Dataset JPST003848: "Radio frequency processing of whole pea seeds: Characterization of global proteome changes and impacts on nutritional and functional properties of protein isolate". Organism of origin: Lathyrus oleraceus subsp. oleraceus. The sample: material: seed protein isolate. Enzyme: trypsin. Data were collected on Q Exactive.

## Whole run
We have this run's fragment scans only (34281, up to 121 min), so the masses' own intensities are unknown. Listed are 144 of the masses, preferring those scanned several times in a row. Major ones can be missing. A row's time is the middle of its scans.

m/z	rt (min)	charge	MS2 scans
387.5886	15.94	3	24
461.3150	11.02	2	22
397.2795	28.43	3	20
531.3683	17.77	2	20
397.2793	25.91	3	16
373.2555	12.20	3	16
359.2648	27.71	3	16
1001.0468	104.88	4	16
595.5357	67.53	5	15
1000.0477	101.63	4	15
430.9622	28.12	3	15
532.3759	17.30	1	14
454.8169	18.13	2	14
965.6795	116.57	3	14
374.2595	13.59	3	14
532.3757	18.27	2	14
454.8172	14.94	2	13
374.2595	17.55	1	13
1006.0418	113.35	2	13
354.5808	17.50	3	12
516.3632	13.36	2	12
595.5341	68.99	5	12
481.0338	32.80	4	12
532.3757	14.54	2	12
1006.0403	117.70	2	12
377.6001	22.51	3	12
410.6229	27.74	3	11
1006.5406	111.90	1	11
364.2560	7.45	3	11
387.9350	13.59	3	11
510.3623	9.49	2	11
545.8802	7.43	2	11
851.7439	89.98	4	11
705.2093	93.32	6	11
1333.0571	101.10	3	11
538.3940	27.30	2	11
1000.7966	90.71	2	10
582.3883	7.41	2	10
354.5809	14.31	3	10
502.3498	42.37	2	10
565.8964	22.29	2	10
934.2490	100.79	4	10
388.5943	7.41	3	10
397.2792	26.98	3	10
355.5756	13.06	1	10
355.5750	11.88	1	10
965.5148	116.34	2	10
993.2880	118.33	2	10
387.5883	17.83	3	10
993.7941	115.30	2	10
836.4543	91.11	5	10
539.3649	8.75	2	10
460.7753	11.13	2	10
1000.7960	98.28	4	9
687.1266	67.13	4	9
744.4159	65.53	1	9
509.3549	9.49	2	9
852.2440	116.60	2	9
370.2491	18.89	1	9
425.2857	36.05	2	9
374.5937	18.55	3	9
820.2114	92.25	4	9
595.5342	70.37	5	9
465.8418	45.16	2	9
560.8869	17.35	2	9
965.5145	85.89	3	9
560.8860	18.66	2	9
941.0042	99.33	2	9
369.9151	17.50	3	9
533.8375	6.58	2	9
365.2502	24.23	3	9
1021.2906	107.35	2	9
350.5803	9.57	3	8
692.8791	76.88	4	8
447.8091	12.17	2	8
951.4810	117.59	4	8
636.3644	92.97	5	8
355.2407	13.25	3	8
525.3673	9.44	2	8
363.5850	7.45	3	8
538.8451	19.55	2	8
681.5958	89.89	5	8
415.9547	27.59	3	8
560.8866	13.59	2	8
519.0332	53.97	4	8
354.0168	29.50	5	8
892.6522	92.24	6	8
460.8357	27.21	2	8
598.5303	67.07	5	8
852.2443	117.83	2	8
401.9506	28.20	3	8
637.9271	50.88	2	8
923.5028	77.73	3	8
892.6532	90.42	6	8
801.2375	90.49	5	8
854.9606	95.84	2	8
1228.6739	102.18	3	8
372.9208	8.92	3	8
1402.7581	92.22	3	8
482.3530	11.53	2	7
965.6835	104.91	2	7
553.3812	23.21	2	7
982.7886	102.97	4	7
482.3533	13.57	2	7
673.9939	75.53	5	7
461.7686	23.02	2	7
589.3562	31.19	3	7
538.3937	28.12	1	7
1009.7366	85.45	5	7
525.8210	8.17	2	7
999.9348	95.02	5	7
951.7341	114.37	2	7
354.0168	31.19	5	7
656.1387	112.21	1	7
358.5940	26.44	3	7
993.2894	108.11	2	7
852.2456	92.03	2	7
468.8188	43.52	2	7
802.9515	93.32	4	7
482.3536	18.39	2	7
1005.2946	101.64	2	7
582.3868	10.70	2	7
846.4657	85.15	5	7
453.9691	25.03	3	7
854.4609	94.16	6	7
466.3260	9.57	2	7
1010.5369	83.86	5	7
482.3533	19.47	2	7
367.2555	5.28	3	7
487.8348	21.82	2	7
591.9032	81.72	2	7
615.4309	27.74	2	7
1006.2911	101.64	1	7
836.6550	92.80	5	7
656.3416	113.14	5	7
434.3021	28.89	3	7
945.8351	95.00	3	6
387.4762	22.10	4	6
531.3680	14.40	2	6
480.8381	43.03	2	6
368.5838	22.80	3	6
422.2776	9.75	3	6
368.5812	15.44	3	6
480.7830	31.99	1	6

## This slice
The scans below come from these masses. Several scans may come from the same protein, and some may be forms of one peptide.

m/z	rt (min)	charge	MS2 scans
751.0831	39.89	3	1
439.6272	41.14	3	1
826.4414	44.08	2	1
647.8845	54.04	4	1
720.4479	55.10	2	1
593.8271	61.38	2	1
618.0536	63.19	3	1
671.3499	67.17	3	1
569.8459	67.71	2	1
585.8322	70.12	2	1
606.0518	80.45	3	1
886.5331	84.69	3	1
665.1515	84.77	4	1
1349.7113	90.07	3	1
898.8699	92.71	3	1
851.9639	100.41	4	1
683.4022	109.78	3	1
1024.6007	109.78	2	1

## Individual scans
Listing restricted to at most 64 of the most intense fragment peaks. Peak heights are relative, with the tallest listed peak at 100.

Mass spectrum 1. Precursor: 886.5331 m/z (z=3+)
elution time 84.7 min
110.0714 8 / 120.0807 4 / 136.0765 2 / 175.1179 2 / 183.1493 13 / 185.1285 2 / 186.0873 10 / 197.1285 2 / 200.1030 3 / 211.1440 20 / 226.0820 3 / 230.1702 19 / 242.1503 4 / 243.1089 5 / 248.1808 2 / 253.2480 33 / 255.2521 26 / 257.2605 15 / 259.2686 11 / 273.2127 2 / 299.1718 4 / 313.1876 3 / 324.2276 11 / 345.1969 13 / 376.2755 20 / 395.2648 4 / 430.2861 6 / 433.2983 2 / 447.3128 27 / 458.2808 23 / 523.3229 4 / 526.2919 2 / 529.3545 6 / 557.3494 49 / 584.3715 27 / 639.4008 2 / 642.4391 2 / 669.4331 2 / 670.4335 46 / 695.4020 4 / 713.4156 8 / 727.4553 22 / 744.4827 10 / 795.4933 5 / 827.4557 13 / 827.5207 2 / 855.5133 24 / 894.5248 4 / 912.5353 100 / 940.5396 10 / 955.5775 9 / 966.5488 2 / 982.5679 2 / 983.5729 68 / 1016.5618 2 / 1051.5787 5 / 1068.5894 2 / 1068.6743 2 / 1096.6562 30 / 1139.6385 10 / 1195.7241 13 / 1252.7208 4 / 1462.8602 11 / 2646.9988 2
Possible identities:
1. (tmt)-DLVLGQGALVPLLAQLNEHAK(tmt): 0.99
From: a variant or close relative of Importin subunit alpha (KIW84_014366, A0A9D5BN01)
Annotation:
mz,ion
110.0714,immonium H
183.1493,internal PL-CO
185.1285,internal AL
186.0873,internal GQ
197.1285,internal VP
200.1030,internal AQ
211.1440,internal PL
230.1702,cleaved tag
242.1503,internal QL
243.1089,internal GQG
299.1718,internal LGQ
313.1876,internal LAQ
324.2276,internal PLL
345.1969,b1
376.2755,y1
395.2648,internal PLLA
430.2861,a2
447.3128,y2
458.2808,b2
523.3229,internal PLLAQ
526.2919,y7-NH3²⁺
529.3545,a3
557.3494,b3
584.3715,y3
642.4391,a4
670.4335,b4
695.4020,y4-H2O
713.4156,y4
727.4553,b5
827.4557,y5
827.5207,a6
855.5133,b6
894.5248,b7-H2O
912.5353,b7
940.5396,y6
955.5775,a8
966.5488,b8-NH3
983.5729,b8
1051.5787,y7-NH3
1096.6562,b9
1139.6385,y8
1195.7241,b10
1252.7208,y9
1462.8602,y11

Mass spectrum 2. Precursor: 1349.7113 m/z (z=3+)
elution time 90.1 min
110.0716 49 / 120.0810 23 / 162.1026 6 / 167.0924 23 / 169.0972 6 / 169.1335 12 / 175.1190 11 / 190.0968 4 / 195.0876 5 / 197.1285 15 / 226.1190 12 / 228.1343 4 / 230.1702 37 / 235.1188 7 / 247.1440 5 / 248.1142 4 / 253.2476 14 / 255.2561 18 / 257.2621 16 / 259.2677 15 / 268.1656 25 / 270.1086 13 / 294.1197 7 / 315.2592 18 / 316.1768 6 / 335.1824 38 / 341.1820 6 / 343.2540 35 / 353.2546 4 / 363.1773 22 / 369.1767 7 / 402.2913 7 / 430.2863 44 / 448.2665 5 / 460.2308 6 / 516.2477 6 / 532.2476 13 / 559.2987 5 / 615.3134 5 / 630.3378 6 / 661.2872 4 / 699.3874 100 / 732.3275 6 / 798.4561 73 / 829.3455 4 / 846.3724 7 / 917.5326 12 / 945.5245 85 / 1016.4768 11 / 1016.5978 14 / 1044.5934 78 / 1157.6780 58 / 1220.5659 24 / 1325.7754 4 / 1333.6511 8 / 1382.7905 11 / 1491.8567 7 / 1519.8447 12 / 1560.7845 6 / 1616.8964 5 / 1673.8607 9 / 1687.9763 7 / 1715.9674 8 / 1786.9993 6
Possible identities:
1. (tmt)-LSPGDVFVIPAGHPVAINASSDLNLIGFGINAENNER: 0.99
From: Vicilin 47k (vc-2, D3VNE2)
Annotation:
mz,ion
110.0716,immonium H
120.0810,immonium F
167.0924,internal GH-CO
169.0972,internal PA
169.1335,internal PV-CO
175.1190,y1
195.0876,internal GH
197.1285,internal PV
226.1190,internal PAG
228.1343,internal IN
230.1702,cleaved tag
235.1188,internal HP
247.1440,internal VF
268.1656,internal PVA
270.1086,internal PGD
315.2592,a1
343.2540,b1
363.1773,internal PAGH
369.1767,internal PGDV
402.2913,a2
430.2863,b2
460.2308,internal PAGHP
516.2477,internal PGDVF
532.2476,y4
559.2987,internal PAGHPV
615.3134,internal PGDVFV
661.2872,y5
699.3874,b5
732.3275,y6
798.4561,b6
829.3455,y7-NH3
846.3724,y7
917.5326,a7
945.5245,b7
1016.4768,y9
1016.5978,a8
1044.5934,b8
1157.6780,b9
1220.5659,y11
1325.7754,b11
1333.6511,y12
1382.7905,b12
1491.8567,a13
1519.8447,b13
1560.7845,y14
1616.8964,b14
1673.8607,y15
1687.9763,a15
1715.9674,b15
1786.9993,b16

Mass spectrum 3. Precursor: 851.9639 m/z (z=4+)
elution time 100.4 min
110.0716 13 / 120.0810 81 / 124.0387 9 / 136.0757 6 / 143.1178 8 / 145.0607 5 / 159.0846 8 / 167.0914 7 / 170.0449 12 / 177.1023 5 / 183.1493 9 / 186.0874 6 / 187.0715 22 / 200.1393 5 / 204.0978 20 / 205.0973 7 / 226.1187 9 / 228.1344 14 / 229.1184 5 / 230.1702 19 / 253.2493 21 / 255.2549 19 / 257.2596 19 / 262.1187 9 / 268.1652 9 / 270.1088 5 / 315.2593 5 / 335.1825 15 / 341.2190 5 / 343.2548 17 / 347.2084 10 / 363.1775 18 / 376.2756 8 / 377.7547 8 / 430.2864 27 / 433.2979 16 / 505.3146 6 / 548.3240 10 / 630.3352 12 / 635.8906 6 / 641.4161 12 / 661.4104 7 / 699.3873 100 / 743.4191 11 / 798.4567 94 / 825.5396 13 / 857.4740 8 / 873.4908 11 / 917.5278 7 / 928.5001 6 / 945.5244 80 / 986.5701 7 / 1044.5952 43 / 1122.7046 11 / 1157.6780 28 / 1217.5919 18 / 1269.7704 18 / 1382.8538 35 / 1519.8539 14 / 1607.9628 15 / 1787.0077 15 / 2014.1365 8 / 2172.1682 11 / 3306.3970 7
Relative to scan 2, the neutral mass is about 642.29 Da lighter. Shared peaks include that scan's b2, b5, b6, b7, b8, b9, b13 and b16.
Possible identities:
1. (tmt)-LSPGDVFVIPAGHPVAINASSDLNLIGFGINA: 0.90
From: Vicilin 47k (vc-2, D3VNE2)
Annotation:
mz,ion
110.0716,immonium H
120.0810,immonium F
177.1023,internal GF-CO
186.0874,y2-H2O
187.0715,y2-NH3
200.1393,internal IN-CO
204.0978,y2
205.0973,internal GF
226.1187,internal PAG
228.1344,internal IN
229.1184,internal DL
230.1702,cleaved tag
262.1187,internal GFG
268.1652,internal PVA
270.1088,internal PGD
315.2593,a1
341.2190,internal LNL
343.2548,b1
363.1775,internal PAGH
430.2864,b2
699.3873,b5
798.4567,b6
917.5278,a7
945.5244,b7
1044.5952,b8
1157.6780,b9
1519.8539,b13
1787.0077,b16
2014.1365,b18

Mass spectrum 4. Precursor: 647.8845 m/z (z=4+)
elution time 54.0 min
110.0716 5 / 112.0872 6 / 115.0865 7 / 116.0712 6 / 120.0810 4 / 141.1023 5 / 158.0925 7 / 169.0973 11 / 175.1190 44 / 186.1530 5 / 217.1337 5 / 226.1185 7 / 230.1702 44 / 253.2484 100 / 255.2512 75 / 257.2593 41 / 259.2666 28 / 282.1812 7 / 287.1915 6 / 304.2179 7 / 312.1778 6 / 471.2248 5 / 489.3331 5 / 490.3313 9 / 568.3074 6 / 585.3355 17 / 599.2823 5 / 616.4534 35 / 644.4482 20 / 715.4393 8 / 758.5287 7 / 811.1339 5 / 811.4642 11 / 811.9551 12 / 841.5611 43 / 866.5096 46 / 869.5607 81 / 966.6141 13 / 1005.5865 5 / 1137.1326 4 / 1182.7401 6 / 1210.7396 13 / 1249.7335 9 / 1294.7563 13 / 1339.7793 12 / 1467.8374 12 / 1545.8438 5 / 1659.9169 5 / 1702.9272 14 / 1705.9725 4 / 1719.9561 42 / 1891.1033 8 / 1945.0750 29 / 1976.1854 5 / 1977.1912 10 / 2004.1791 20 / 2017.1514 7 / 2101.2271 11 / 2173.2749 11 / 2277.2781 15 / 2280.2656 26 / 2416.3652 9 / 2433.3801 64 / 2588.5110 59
Possible identities:
1. (tmt)-GK(tmt)PQPPFEQVRPALPALER: 0.99
From: Importin subunit alpha (KIW84_014366, A0A9D5BN01)
Annotation:
mz,ion
112.0872,immonium R-NH3
120.0810,immonium F
141.1023,internal PA-CO
158.0925,y1-NH3
169.0973,internal PA
175.1190,y1
226.1185,internal PQ
230.1702,cleaved tag
282.1812,internal PAL
287.1915,b1
471.2248,internal PPFE
568.3074,y5-NH3
585.3355,y5
599.2823,internal PPFEQ
616.4534,a2
644.4482,b2
811.9551,y14²⁺
841.5611,a4
866.5096,y8
869.5607,b4
966.6141,b5
1005.5865,y9-NH3
1182.7401,a7
1210.7396,b7
1249.7335,y11
1294.7563,p²⁺
1339.7793,b8
1467.8374,b9
1702.9272,y15-NH3
1705.9725,b11-NH3
1719.9561,y15
1891.1033,b13
1945.0750,y17
1976.1854,a14
1977.1912,a14 iso1
2004.1791,b14
2101.2271,b15
2588.5110,p

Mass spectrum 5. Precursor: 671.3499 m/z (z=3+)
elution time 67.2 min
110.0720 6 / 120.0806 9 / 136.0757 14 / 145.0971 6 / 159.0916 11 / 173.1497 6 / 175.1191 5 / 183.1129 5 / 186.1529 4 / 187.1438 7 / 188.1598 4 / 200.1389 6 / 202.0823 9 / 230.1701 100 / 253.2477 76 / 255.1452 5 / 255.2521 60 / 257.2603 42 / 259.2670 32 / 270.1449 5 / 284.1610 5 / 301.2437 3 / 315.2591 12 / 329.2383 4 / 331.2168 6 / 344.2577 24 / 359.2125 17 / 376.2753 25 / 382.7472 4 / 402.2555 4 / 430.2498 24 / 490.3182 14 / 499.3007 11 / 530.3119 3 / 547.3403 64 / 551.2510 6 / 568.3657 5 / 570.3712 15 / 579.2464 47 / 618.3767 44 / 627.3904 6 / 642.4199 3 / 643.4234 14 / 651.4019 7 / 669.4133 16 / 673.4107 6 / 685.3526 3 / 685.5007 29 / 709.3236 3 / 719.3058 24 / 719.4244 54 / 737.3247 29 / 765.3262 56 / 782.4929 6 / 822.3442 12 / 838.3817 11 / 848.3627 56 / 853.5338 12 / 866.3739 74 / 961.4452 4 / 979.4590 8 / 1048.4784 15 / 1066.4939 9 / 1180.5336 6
Possible identities:
1. [+229.1629]-EAC[+45.9877]WTISNITAGNK[+229.1629]: 0.90
From: Importin subunit alpha (KIW84_014366, A0A9D5BN01)
Annotation:
mz,ion
159.0916,immonium W
202.0823,internal SN
230.1701,cleaved tag
331.2168,a1
359.2125,b1
376.2753,y1
402.2555,a2
430.2498,b2
490.3182,y2
530.3119,y3-NH3
547.3403,y3
551.2510,a3
579.2464,b3
618.3767,y4
719.4244,y5
765.3262,b4
838.3817,a5
848.3627,b5-H2O
866.3739,b5
961.4452,b6-H2O
979.4590,b6
1048.4784,b7-H2O
1066.4939,b7
1180.5336,b8

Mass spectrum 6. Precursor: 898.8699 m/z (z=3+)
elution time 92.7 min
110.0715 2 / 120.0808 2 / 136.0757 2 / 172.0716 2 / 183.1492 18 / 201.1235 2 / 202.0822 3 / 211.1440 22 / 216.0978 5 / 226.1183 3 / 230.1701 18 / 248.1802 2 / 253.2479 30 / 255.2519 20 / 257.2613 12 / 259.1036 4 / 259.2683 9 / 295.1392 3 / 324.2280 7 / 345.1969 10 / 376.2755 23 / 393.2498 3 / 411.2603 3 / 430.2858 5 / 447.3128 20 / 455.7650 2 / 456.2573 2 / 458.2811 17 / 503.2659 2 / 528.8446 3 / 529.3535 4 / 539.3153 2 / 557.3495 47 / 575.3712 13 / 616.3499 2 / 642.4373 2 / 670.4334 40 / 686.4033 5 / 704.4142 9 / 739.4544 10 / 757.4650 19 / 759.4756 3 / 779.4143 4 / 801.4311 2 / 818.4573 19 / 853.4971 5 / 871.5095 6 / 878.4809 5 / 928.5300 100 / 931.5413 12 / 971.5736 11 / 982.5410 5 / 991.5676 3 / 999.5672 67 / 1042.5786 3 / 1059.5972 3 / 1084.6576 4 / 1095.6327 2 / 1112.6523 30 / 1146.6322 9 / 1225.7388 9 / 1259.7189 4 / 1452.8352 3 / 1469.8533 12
Possible identities:
1. (tmt)-DLVLSNGALIPLLSQLNEQAK(tmt): 0.99
From: Importin subunit alpha (KIW84_014366, A0A9D5BN01)
Annotation:
mz,ion
172.0716,internal NG
183.1492,internal IP-CO
201.1235,internal LS
202.0822,internal SN
211.1440,internal IP
216.0978,internal SQ
230.1701,cleaved tag
259.1036,internal SNG
324.2280,internal LIP
345.1969,b1
376.2755,y1
411.2603,internal PLLS
430.2858,a2
447.3128,y2
458.2811,b2
529.3535,a3
539.3153,internal PLLSQ
557.3495,b3
575.3712,y3
642.4373,a4
670.4334,b4
686.4033,y4-H2O
704.4142,y4
739.4544,b5-H2O
757.4650,b5
801.4311,y5-NH3
818.4573,y5
853.4971,b6-H2O
871.5095,b6
928.5300,b7
931.5413,y6
971.5736,a8
982.5410,b8-NH3
999.5672,b8
1042.5786,y7-NH3
1059.5972,y7
1084.6576,a9
1095.6327,b9-NH3
1112.6523,b9
1146.6322,y8
1225.7388,b10
1259.7189,y9
1452.8352,y11-NH3
1469.8533,y11

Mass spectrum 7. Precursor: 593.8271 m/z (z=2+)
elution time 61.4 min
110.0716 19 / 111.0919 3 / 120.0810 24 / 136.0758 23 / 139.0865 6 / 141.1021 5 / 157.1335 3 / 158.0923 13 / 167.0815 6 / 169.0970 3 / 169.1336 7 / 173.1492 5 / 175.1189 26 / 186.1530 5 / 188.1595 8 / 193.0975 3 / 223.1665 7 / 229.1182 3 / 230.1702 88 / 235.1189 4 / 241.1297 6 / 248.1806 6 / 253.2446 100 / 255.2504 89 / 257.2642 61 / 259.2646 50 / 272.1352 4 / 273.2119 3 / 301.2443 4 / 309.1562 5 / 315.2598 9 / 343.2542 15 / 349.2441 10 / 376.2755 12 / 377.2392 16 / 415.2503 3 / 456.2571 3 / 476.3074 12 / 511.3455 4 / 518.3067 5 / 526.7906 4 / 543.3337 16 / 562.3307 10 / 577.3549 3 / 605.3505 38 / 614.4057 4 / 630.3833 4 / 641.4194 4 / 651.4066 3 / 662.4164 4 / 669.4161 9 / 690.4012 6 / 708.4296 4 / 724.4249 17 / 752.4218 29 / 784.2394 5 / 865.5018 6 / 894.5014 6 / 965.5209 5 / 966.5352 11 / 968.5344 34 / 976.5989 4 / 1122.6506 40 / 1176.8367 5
Possible identities:
1. (tmt)-FVEFLM(ox)R: 0.99
From: a variant or close relative of Importin subunit alpha (KIW84_014366, A0A9D5BN01)
Annotation:
mz,ion
120.0810,immonium F
158.0923,y1-NH3
175.1189,y1
230.1702,cleaved tag
349.2441,a1
377.2392,b1
476.3074,b2
518.3067,y4-CH4SO
577.3549,a3
605.3505,b3
724.4249,a4
752.4218,b4
865.5018,b5

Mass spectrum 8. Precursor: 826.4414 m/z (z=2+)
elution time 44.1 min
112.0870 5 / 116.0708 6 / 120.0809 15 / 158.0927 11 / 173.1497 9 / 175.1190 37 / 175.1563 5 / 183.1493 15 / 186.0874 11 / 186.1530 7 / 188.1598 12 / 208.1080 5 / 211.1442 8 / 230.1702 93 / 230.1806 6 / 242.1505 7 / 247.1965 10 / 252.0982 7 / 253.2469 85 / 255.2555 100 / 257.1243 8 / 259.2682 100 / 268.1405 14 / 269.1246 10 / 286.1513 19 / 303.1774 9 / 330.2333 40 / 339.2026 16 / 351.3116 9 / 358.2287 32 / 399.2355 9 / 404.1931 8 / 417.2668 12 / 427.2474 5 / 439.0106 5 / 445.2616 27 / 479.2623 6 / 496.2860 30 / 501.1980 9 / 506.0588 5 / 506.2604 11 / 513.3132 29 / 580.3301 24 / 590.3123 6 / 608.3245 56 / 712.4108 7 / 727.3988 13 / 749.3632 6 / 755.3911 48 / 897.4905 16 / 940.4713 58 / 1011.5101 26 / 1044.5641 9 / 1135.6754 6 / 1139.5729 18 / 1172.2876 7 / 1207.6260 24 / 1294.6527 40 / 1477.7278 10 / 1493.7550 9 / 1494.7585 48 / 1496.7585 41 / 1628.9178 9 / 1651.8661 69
Possible identities:
1. (tmt)-QSYFANAQPLQR: 0.99
From: Vicilin 47k (vc-2, D3VNE2)
Annotation:
mz,ion
112.0870,immonium R-NH3
120.0809,immonium F
158.0927,y1-NH3
175.1190,y1
183.1493,internal PL-CO
186.0874,internal AN
211.1442,internal PL
230.1702,cleaved tag
242.1505,internal LQ
257.1243,internal ANA
286.1513,y2-NH3
303.1774,y2
330.2333,a1
339.2026,internal QPL
358.2287,b1
399.2355,y3-NH3
404.1931,internal FANA
417.2668,a2
427.2474,b2-H2O
445.2616,b2
496.2860,y4-NH3
513.3132,y4
580.3301,a3
590.3123,b3-H2O
608.3245,b3
712.4108,y6
727.3988,a4
755.3911,b4
897.4905,y8
940.4713,b6
1011.5101,b7
1044.5641,y9
1139.5729,b8
1207.6260,y10
1294.6527,y11
1651.8661,p

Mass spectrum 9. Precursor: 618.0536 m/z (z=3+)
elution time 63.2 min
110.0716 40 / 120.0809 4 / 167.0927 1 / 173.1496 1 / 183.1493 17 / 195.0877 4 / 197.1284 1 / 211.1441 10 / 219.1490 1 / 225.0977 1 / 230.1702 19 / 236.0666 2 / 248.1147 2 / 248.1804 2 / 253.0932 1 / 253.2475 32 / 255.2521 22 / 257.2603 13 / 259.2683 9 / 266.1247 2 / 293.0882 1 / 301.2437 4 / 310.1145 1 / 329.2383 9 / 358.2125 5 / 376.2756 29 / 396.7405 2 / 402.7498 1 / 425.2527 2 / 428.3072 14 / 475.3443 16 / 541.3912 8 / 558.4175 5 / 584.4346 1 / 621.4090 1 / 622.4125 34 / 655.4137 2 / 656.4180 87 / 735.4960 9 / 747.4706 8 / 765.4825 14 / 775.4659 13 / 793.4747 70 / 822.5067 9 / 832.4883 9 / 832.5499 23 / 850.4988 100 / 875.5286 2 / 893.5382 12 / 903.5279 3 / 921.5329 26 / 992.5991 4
Possible identities:
1. (tmt)-VVIDHGAVPIFVK(tmt): 0.99
From: Importin subunit alpha (KIW84_014366, A0A9D5BN01)
Annotation:
mz,ion
110.0716,immonium H
120.0809,immonium F
167.0927,internal HG-CO
183.1493,internal PI-CO
195.0877,internal HG
197.1284,internal VP
211.1441,internal PI
225.0977,internal DH-CO
230.1702,cleaved tag
253.0932,internal DH
266.1247,internal HGA
301.2437,a1
310.1145,internal DHG
329.2383,b1
358.2125,internal PIF
376.2756,y1
428.3072,b2
475.3443,y2
541.3912,b3
622.4125,y3
656.4180,b4
735.4960,y4
765.4825,a5
775.4659,b5-H2O
793.4747,b5
822.5067,a6
832.4883,b6-H2O
832.5499,y5
850.4988,b6
893.5382,a7
903.5279,b7-H2O
921.5329,b7

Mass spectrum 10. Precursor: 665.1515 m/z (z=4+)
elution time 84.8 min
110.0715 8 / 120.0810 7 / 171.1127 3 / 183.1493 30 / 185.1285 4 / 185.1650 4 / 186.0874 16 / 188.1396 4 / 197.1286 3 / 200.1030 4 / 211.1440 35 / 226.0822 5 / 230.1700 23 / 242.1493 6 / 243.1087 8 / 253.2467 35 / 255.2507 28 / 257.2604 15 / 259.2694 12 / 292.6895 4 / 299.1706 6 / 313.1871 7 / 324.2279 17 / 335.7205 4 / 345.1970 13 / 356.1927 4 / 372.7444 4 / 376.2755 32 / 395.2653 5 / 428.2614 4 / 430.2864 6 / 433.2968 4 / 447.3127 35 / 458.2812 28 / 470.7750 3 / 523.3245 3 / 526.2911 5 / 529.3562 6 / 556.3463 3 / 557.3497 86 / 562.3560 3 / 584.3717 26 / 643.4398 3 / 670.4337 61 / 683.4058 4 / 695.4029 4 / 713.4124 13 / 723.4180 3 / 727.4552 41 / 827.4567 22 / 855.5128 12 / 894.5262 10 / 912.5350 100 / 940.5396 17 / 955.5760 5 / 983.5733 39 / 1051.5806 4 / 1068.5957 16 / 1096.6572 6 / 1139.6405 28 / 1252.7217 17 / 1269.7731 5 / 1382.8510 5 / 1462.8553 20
Same neutral mass as scan 1, in a different charge state and at about the same time. Shared peaks include that scan's y2, y3, y4, y5, y6, y8, y9 and y11.
Possible identities:
1. (tmt)-DLVLGQGALVPLLAQLNEHAK(tmt): 0.99
From: a variant or close relative of Importin subunit alpha (KIW84_014366, A0A9D5BN01)
Annotation:
mz,ion
110.0715,immonium H
171.1127,internal LG
183.1493,internal PL-CO
185.1285,internal AL
186.0874,internal GQ
197.1286,internal VP
200.1030,internal AQ
211.1440,internal PL
230.1700,cleaved tag
242.1493,internal QL
243.1087,internal GQG
292.6895,y3²⁺
299.1706,internal LGQ
313.1871,internal LAQ
324.2279,internal PLL
345.1970,b1
356.1927,internal QLN
376.2755,y1
395.2653,internal PLLA
430.2864,a2
447.3127,y2
458.2812,b2
470.7750,y6²⁺
523.3245,internal PLLAQ
526.2911,y7-NH3²⁺
529.3562,a3
557.3497,b3
584.3717,y3
670.4337,b4
683.4058,y10²⁺
695.4029,y4-H2O
713.4124,y4
723.4180,y11-NH3²⁺
727.4552,b5
827.4567,y5
855.5128,b6
894.5262,b7-H2O
912.5350,b7
940.5396,y6
955.5760,a8
983.5733,b8
1051.5806,y7-NH3
1068.5957,y7
1096.6572,b9
1139.6405,y8
1252.7217,y9
1462.8553,y11

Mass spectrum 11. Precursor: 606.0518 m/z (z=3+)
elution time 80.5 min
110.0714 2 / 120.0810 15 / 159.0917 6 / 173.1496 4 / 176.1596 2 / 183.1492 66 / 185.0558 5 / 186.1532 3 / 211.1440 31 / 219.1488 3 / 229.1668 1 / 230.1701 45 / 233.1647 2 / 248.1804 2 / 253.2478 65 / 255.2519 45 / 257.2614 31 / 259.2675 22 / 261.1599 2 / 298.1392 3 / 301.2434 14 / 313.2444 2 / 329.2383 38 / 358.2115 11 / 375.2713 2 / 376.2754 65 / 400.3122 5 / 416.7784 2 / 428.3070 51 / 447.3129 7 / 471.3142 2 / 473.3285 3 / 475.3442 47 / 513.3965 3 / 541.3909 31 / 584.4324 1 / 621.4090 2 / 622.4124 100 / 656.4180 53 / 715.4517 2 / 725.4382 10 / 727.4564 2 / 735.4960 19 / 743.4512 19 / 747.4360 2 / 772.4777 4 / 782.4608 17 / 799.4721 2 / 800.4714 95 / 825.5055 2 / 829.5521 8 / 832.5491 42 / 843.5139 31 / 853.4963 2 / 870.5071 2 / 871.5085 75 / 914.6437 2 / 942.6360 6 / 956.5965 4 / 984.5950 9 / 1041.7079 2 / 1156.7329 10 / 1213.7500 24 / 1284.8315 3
Possible identities:
1. (tmt)-VVIDSGAIPIFVK(tmt): 0.99
From: a variant or close relative of Importin subunit alpha (KIW84_014366, A0A9D5BN01)
Annotation:
mz,ion
120.0810,immonium F
183.1492,internal IP-CO
211.1440,internal IP
230.1701,cleaved tag
233.1647,internal IF-CO
261.1599,internal IF
301.2434,a1
329.2383,b1
358.2115,internal PIF
376.2754,y1
400.3122,a2
416.7784,y5²⁺
428.3070,b2
475.3442,y2
513.3965,a3
541.3909,b3
622.4124,y3
656.4180,b4
715.4517,a5
725.4382,b5-H2O
735.4960,y4
743.4512,b5
772.4777,a6
782.4608,b6-H2O
800.4714,b6
832.5491,y5
843.5139,a7
853.4963,b7-H2O
871.5085,b7
956.5965,a8
984.5950,b8

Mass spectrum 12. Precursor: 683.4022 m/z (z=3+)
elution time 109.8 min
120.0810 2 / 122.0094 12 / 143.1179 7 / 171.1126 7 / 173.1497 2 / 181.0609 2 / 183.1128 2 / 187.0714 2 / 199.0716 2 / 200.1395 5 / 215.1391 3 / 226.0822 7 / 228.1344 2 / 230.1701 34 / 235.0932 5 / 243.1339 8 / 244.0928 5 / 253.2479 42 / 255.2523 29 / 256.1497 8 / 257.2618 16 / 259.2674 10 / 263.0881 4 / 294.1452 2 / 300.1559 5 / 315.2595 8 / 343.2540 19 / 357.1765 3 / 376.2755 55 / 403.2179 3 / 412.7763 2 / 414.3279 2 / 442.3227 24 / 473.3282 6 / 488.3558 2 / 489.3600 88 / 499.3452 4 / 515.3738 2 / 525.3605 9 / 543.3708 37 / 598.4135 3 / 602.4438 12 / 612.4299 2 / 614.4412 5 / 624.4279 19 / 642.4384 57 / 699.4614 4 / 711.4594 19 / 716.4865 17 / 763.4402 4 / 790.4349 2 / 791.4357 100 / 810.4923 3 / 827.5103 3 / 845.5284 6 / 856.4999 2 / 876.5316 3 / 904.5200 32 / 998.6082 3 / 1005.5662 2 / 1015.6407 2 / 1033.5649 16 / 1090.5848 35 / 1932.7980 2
Possible identities:
1. [+229.1629]-IVTVC[+45.9877]LEGLENILK[+229.1629]: 0.90
From: Importin subunit alpha (KIW84_014366, A0A9D5BN01)
Annotation:
mz,ion
143.1179,internal GL-CO
171.1126,internal GL
187.0714,internal EG
200.1395,internal NI-CO
215.1391,internal LE-CO
226.0822,internal EN-H2O
228.1344,internal NI
230.1701,cleaved tag
235.0932,internal C[+45.9877]L-CO
243.1339,internal LE
244.0928,internal EN
263.0881,internal C[+45.9877]L
300.1559,internal LEG
315.2595,a1
343.2540,b1
357.1765,internal LEN
376.2755,y1
414.3279,a2
442.3227,b2
489.3600,y2
515.3738,a3
525.3605,b3-H2O
543.3708,b3
602.4438,y3
614.4412,a4
624.4279,b4-H2O
642.4384,b4
699.4614,y4-NH3
716.4865,y4
763.4402,a5
791.4357,b5
845.5284,y5
904.5200,b6
998.6082,y7-NH3
1005.5662,a7
1015.6407,y7
1033.5649,b7
1090.5848,b8

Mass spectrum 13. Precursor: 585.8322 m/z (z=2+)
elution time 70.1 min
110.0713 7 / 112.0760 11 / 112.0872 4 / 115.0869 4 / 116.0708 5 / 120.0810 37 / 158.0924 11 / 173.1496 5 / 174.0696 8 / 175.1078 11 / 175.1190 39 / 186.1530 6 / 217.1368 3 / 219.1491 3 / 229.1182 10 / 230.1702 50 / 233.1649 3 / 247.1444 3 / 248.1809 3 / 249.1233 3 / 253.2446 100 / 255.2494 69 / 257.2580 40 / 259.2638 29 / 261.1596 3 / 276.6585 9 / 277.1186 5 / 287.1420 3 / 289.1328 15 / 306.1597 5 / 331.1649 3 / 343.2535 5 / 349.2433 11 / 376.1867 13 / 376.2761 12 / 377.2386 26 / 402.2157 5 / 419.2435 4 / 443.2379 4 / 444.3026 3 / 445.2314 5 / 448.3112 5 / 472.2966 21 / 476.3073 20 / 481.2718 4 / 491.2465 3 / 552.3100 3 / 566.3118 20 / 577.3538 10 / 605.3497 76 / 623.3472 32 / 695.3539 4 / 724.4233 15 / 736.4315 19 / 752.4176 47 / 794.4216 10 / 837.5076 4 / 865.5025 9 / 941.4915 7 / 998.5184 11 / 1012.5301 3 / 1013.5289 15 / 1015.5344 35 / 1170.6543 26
Relative to scan 7, the neutral mass is about 15.99 Da lighter. The peaks in common include scan 7's b1, b2, b3, b4, b5 and y1.
Possible identities:
1. (tmt)-FVEFLMR: 0.99
From: a variant or close relative of Importin subunit alpha (KIW84_014366, A0A9D5BN01)
Annotation:
mz,ion
112.0872,immonium R-NH3
120.0810,immonium F
158.0924,y1-NH3
175.1190,y1
230.1702,cleaved tag
289.1328,y2-NH3
306.1597,y2
349.2433,a1
376.1867,internal VEF
377.2386,b1
402.2157,y3-NH3
419.2435,y3
448.3112,a2
476.3073,b2
566.3118,y4
577.3538,a3
605.3497,b3
695.3539,y5
724.4233,a4
752.4176,b4
794.4216,y6
837.5076,a5
865.5025,b5
1170.6543,p

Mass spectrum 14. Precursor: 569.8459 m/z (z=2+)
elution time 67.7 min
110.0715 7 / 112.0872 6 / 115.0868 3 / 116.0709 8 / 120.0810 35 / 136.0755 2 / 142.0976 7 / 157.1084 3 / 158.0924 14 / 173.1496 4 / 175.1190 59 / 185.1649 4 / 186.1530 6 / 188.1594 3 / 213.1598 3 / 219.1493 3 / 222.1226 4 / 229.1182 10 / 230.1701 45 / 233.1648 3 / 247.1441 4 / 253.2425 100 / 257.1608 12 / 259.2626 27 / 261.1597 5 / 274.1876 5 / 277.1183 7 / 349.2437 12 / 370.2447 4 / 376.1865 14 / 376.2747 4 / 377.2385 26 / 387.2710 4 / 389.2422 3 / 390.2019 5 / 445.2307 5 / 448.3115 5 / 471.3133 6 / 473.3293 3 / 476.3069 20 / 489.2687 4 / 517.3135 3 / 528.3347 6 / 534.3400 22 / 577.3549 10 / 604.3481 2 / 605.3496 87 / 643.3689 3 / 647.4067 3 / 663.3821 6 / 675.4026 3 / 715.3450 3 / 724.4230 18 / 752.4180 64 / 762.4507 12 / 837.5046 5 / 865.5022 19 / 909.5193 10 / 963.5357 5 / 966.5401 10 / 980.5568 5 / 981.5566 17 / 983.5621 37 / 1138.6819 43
Possible identities:
1. (tmt)-FVEFLVR: 0.99
From: Importin subunit alpha (KIW84_014366, A0A9D5BN01)
Annotation:
mz,ion
112.0872,immonium R-NH3
120.0810,immonium F
157.1084,y1-H2O
158.0924,y1-NH3
175.1190,y1
185.1649,internal LV-CO
213.1598,internal LV
229.1182,internal VE
230.1701,cleaved tag
233.1648,internal FL-CO
257.1608,y2-NH3
261.1597,internal FL
274.1876,y2
277.1183,internal EF
349.2437,a1
370.2447,y3-NH3
376.1865,internal VEF
377.2385,b1
387.2710,y3
390.2019,internal EFL
448.3115,a2
476.3069,b2
489.2687,internal VEFL
517.3135,y4-NH3
534.3400,y4
577.3549,a3
605.3496,b3
663.3821,y5
724.4230,a4
752.4180,b4
762.4507,y6
837.5046,a5
865.5022,b5
1138.6819,p

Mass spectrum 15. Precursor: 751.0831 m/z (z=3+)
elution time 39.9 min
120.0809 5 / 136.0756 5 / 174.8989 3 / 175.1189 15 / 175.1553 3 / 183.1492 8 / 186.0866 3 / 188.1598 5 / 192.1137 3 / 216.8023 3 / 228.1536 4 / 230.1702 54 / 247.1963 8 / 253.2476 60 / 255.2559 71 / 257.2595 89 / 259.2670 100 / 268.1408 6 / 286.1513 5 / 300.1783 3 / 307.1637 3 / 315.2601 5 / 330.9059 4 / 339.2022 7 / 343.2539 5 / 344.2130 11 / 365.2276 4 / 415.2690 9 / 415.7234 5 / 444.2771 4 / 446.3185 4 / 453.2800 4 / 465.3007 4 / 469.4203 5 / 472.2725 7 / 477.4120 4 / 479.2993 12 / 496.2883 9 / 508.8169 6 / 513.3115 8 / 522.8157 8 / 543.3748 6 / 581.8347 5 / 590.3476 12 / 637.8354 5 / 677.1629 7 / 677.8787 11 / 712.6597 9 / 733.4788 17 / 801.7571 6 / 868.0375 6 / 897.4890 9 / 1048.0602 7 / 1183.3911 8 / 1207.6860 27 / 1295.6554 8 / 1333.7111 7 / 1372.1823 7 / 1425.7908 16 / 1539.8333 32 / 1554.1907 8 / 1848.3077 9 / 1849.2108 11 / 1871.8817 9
Relative to scan 8, the neutral mass is about 599.36 Da heavier. The peaks in common include scan 8's y1, y4 and y8. Shifted by that mass: scan 8's b3 to 1207.6860 (b6 here), b6 to 1539.8333 (b9 here).
Possible identities:
1. (tmt)-NQK(tmt)QSYFANAQPLQR: 0.99
From: Vicilin 47k (vc-2, D3VNE2)
Annotation:
mz,ion
120.0809,immonium F
136.0756,immonium Y
175.1189,y1
230.1702,cleaved tag
286.1513,y2-NH3
339.2022,internal QPL
344.2130,b1
415.2690,b3²⁺
444.2771,a2
472.2725,b2
479.2993,b4²⁺
496.2883,y4-NH3
513.3115,y4
522.8157,b5²⁺
677.8787,b7²⁺
897.4890,y8
1207.6860,b6
1425.7908,b8
1539.8333,b9

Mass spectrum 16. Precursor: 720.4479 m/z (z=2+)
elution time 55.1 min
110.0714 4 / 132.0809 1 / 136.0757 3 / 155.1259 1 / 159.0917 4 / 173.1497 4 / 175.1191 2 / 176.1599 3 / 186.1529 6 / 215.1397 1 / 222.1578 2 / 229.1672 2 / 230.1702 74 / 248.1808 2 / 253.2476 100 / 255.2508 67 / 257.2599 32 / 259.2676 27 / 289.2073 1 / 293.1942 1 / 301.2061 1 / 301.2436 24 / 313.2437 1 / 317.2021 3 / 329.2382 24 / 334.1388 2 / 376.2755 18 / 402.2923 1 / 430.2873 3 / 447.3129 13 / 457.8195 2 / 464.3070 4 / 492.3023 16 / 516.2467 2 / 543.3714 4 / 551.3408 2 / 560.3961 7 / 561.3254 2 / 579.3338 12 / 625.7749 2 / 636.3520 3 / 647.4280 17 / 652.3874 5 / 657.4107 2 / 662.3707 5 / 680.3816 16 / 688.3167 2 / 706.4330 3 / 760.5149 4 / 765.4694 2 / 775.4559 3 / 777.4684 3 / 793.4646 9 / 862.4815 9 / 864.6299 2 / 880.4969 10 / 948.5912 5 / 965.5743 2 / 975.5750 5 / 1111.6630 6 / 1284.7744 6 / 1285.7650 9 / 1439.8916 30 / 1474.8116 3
Possible identities:
1. (tmt)-VYSTISLAK(tmt): 0.99
From: Eukaryotic translation initiation factor 3 subunit L (KIW84_050768, A0A9D5ACW5)
Annotation:
mz,ion
136.0757,immonium Y
230.1702,cleaved tag
301.2436,a1
329.2382,b1
376.2755,y1
430.2873,y2-NH3
447.3129,y2
464.3070,a2
492.3023,b2
543.3714,y3-NH3
551.3408,a3
560.3961,y3
561.3254,b3-H2O
579.3338,b3
647.4280,y4
652.3874,a4
662.3707,b4-H2O
680.3816,b4
760.5149,y5
765.4694,a5
775.4559,b5-H2O
793.4646,b5
862.4815,b6-H2O
880.4969,b6
948.5912,y7
975.5750,b7-H2O
1111.6630,y8
1439.8916,p

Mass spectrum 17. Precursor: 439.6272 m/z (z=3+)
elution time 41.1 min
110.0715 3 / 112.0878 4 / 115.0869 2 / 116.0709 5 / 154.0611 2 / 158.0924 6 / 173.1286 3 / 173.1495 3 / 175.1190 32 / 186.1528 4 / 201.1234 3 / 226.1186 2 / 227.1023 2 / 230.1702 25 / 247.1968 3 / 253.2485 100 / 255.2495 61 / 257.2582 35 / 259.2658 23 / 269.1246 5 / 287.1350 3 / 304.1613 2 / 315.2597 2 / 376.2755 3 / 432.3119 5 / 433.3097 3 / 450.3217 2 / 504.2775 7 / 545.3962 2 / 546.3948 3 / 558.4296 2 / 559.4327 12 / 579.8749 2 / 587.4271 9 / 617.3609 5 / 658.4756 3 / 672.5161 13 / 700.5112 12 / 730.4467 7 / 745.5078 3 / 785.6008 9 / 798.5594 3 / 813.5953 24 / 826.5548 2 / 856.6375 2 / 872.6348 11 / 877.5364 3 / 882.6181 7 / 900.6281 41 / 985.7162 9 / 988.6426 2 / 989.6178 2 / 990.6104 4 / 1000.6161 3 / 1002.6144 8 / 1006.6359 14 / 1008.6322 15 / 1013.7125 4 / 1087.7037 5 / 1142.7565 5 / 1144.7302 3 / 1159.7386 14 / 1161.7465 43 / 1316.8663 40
Possible identities:
1. (tmt)-K(tmt)LLSIER: 0.99
From: Importin subunit alpha (KIW84_014366, A0A9D5BN01)
Annotation:
mz,ion
112.0878,immonium R-NH3
158.0924,y1-NH3
175.1190,y1
230.1702,cleaved tag
287.1350,y2-NH3
304.1613,y2
504.2775,y4
559.4327,a1
587.4271,b1
617.3609,y5
672.5161,a2
700.5112,b2
730.4467,y6
785.6008,a3
813.5953,b3
872.6348,a4
882.6181,b4-H2O
900.6281,b4
985.7162,a5
1013.7125,b5
1142.7565,b6
1316.8663,p

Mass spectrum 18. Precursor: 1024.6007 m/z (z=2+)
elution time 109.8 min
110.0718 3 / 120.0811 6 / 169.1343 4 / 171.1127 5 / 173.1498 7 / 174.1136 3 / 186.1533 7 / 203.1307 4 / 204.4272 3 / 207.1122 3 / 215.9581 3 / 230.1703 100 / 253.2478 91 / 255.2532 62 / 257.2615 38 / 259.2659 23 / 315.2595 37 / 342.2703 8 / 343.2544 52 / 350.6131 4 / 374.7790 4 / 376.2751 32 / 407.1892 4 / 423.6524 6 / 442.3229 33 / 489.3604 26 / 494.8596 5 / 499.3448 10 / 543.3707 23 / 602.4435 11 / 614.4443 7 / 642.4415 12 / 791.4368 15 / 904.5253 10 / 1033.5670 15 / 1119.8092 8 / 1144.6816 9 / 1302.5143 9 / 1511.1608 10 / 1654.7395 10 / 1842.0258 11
The same neutral mass as scan 12, at another charge and at about the same time. Recurring here: that scan's b3, b4, b5, b6, b7, y1, y2 and y3.
Possible identities:
1. [+229.1629]-IVTVC[+45.9877]LEGLENILK[+229.1629]: 0.90
From: Importin subunit alpha (KIW84_014366, A0A9D5BN01)
Annotation:
mz,ion
230.1703,cleaved tag
315.2595,a1
343.2544,b1
376.2751,y1
442.3229,b2
489.3604,y2
543.3707,b3
602.4435,y3
614.4443,a4
642.4415,b4
791.4368,b5
904.5253,b6
1033.5670,b7
1144.6816,y8

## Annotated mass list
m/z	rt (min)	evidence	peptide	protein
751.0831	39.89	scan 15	(tmt)-NQK(tmt)QSYFANAQPLQR	vc-2
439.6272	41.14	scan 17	(tmt)-K(tmt)LLSIER	Importin subunit alpha (A0A9D5BN01)
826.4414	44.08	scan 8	(tmt)-QSYFANAQPLQR	vc-2
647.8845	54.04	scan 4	(tmt)-GK(tmt)PQPPFEQVRPALPALER	Importin subunit alpha (A0A9D5BN01)
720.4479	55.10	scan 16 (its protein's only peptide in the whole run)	(tmt)-VYSTISLAK(tmt)	Eukaryotic translation initiation factor 3 subunit L (A0A9D5ACW5) (rests on one peptide)
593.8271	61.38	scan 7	(tmt)-FVEFLM(ox)R	a variant or close relative of Importin subunit alpha (A0A9D5BN01)
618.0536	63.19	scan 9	(tmt)-VVIDHGAVPIFVK(tmt)	Importin subunit alpha (A0A9D5BN01)
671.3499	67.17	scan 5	[+229.1629]-EAC[+45.9877]WTISNITAGNK[+229.1629]	Importin subunit alpha (A0A9D5BN01)
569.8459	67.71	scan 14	(tmt)-FVEFLVR	Importin subunit alpha (A0A9D5BN01)
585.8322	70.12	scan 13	(tmt)-FVEFLMR	a variant or close relative of Importin subunit alpha (A0A9D5BN01)
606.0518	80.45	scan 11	(tmt)-VVIDSGAIPIFVK(tmt)	a variant or close relative of Importin subunit alpha (A0A9D5BN01)
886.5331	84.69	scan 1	(tmt)-DLVLGQGALVPLLAQLNEHAK(tmt)	a variant or close relative of Importin subunit alpha (A0A9D5BN01)
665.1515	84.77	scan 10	(tmt)-DLVLGQGALVPLLAQLNEHAK(tmt)	a variant or close relative of Importin subunit alpha (A0A9D5BN01)
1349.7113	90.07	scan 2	(tmt)-LSPGDVFVIPAGHPVAINASSDLNLIGFGINAENNER	vc-2
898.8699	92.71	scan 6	(tmt)-DLVLSNGALIPLLSQLNEQAK(tmt)	Importin subunit alpha (A0A9D5BN01)
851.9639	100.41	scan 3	(tmt)-LSPGDVFVIPAGHPVAINASSDLNLIGFGINA	vc-2
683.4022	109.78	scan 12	[+229.1629]-IVTVC[+45.9877]LEGLENILK[+229.1629]	Importin subunit alpha (A0A9D5BN01)
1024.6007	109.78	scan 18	[+229.1629]-IVTVC[+45.9877]LEGLENILK[+229.1629]	Importin subunit alpha (A0A9D5BN01)

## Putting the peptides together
- Scans 1, 4, 5, 6, 7, 9, 10, 11, 12, 13, 14, 17 and 18: 10 peptides of Importin subunit alpha (KIW84_014366, A0A9D5BN01) or of its close relatives.
- Scans 2, 3, 8 and 15: 4 peptides of Vicilin 47k (vc-2, D3VNE2). These scans cover residues 351-387 and 423-437 of its 438 residues.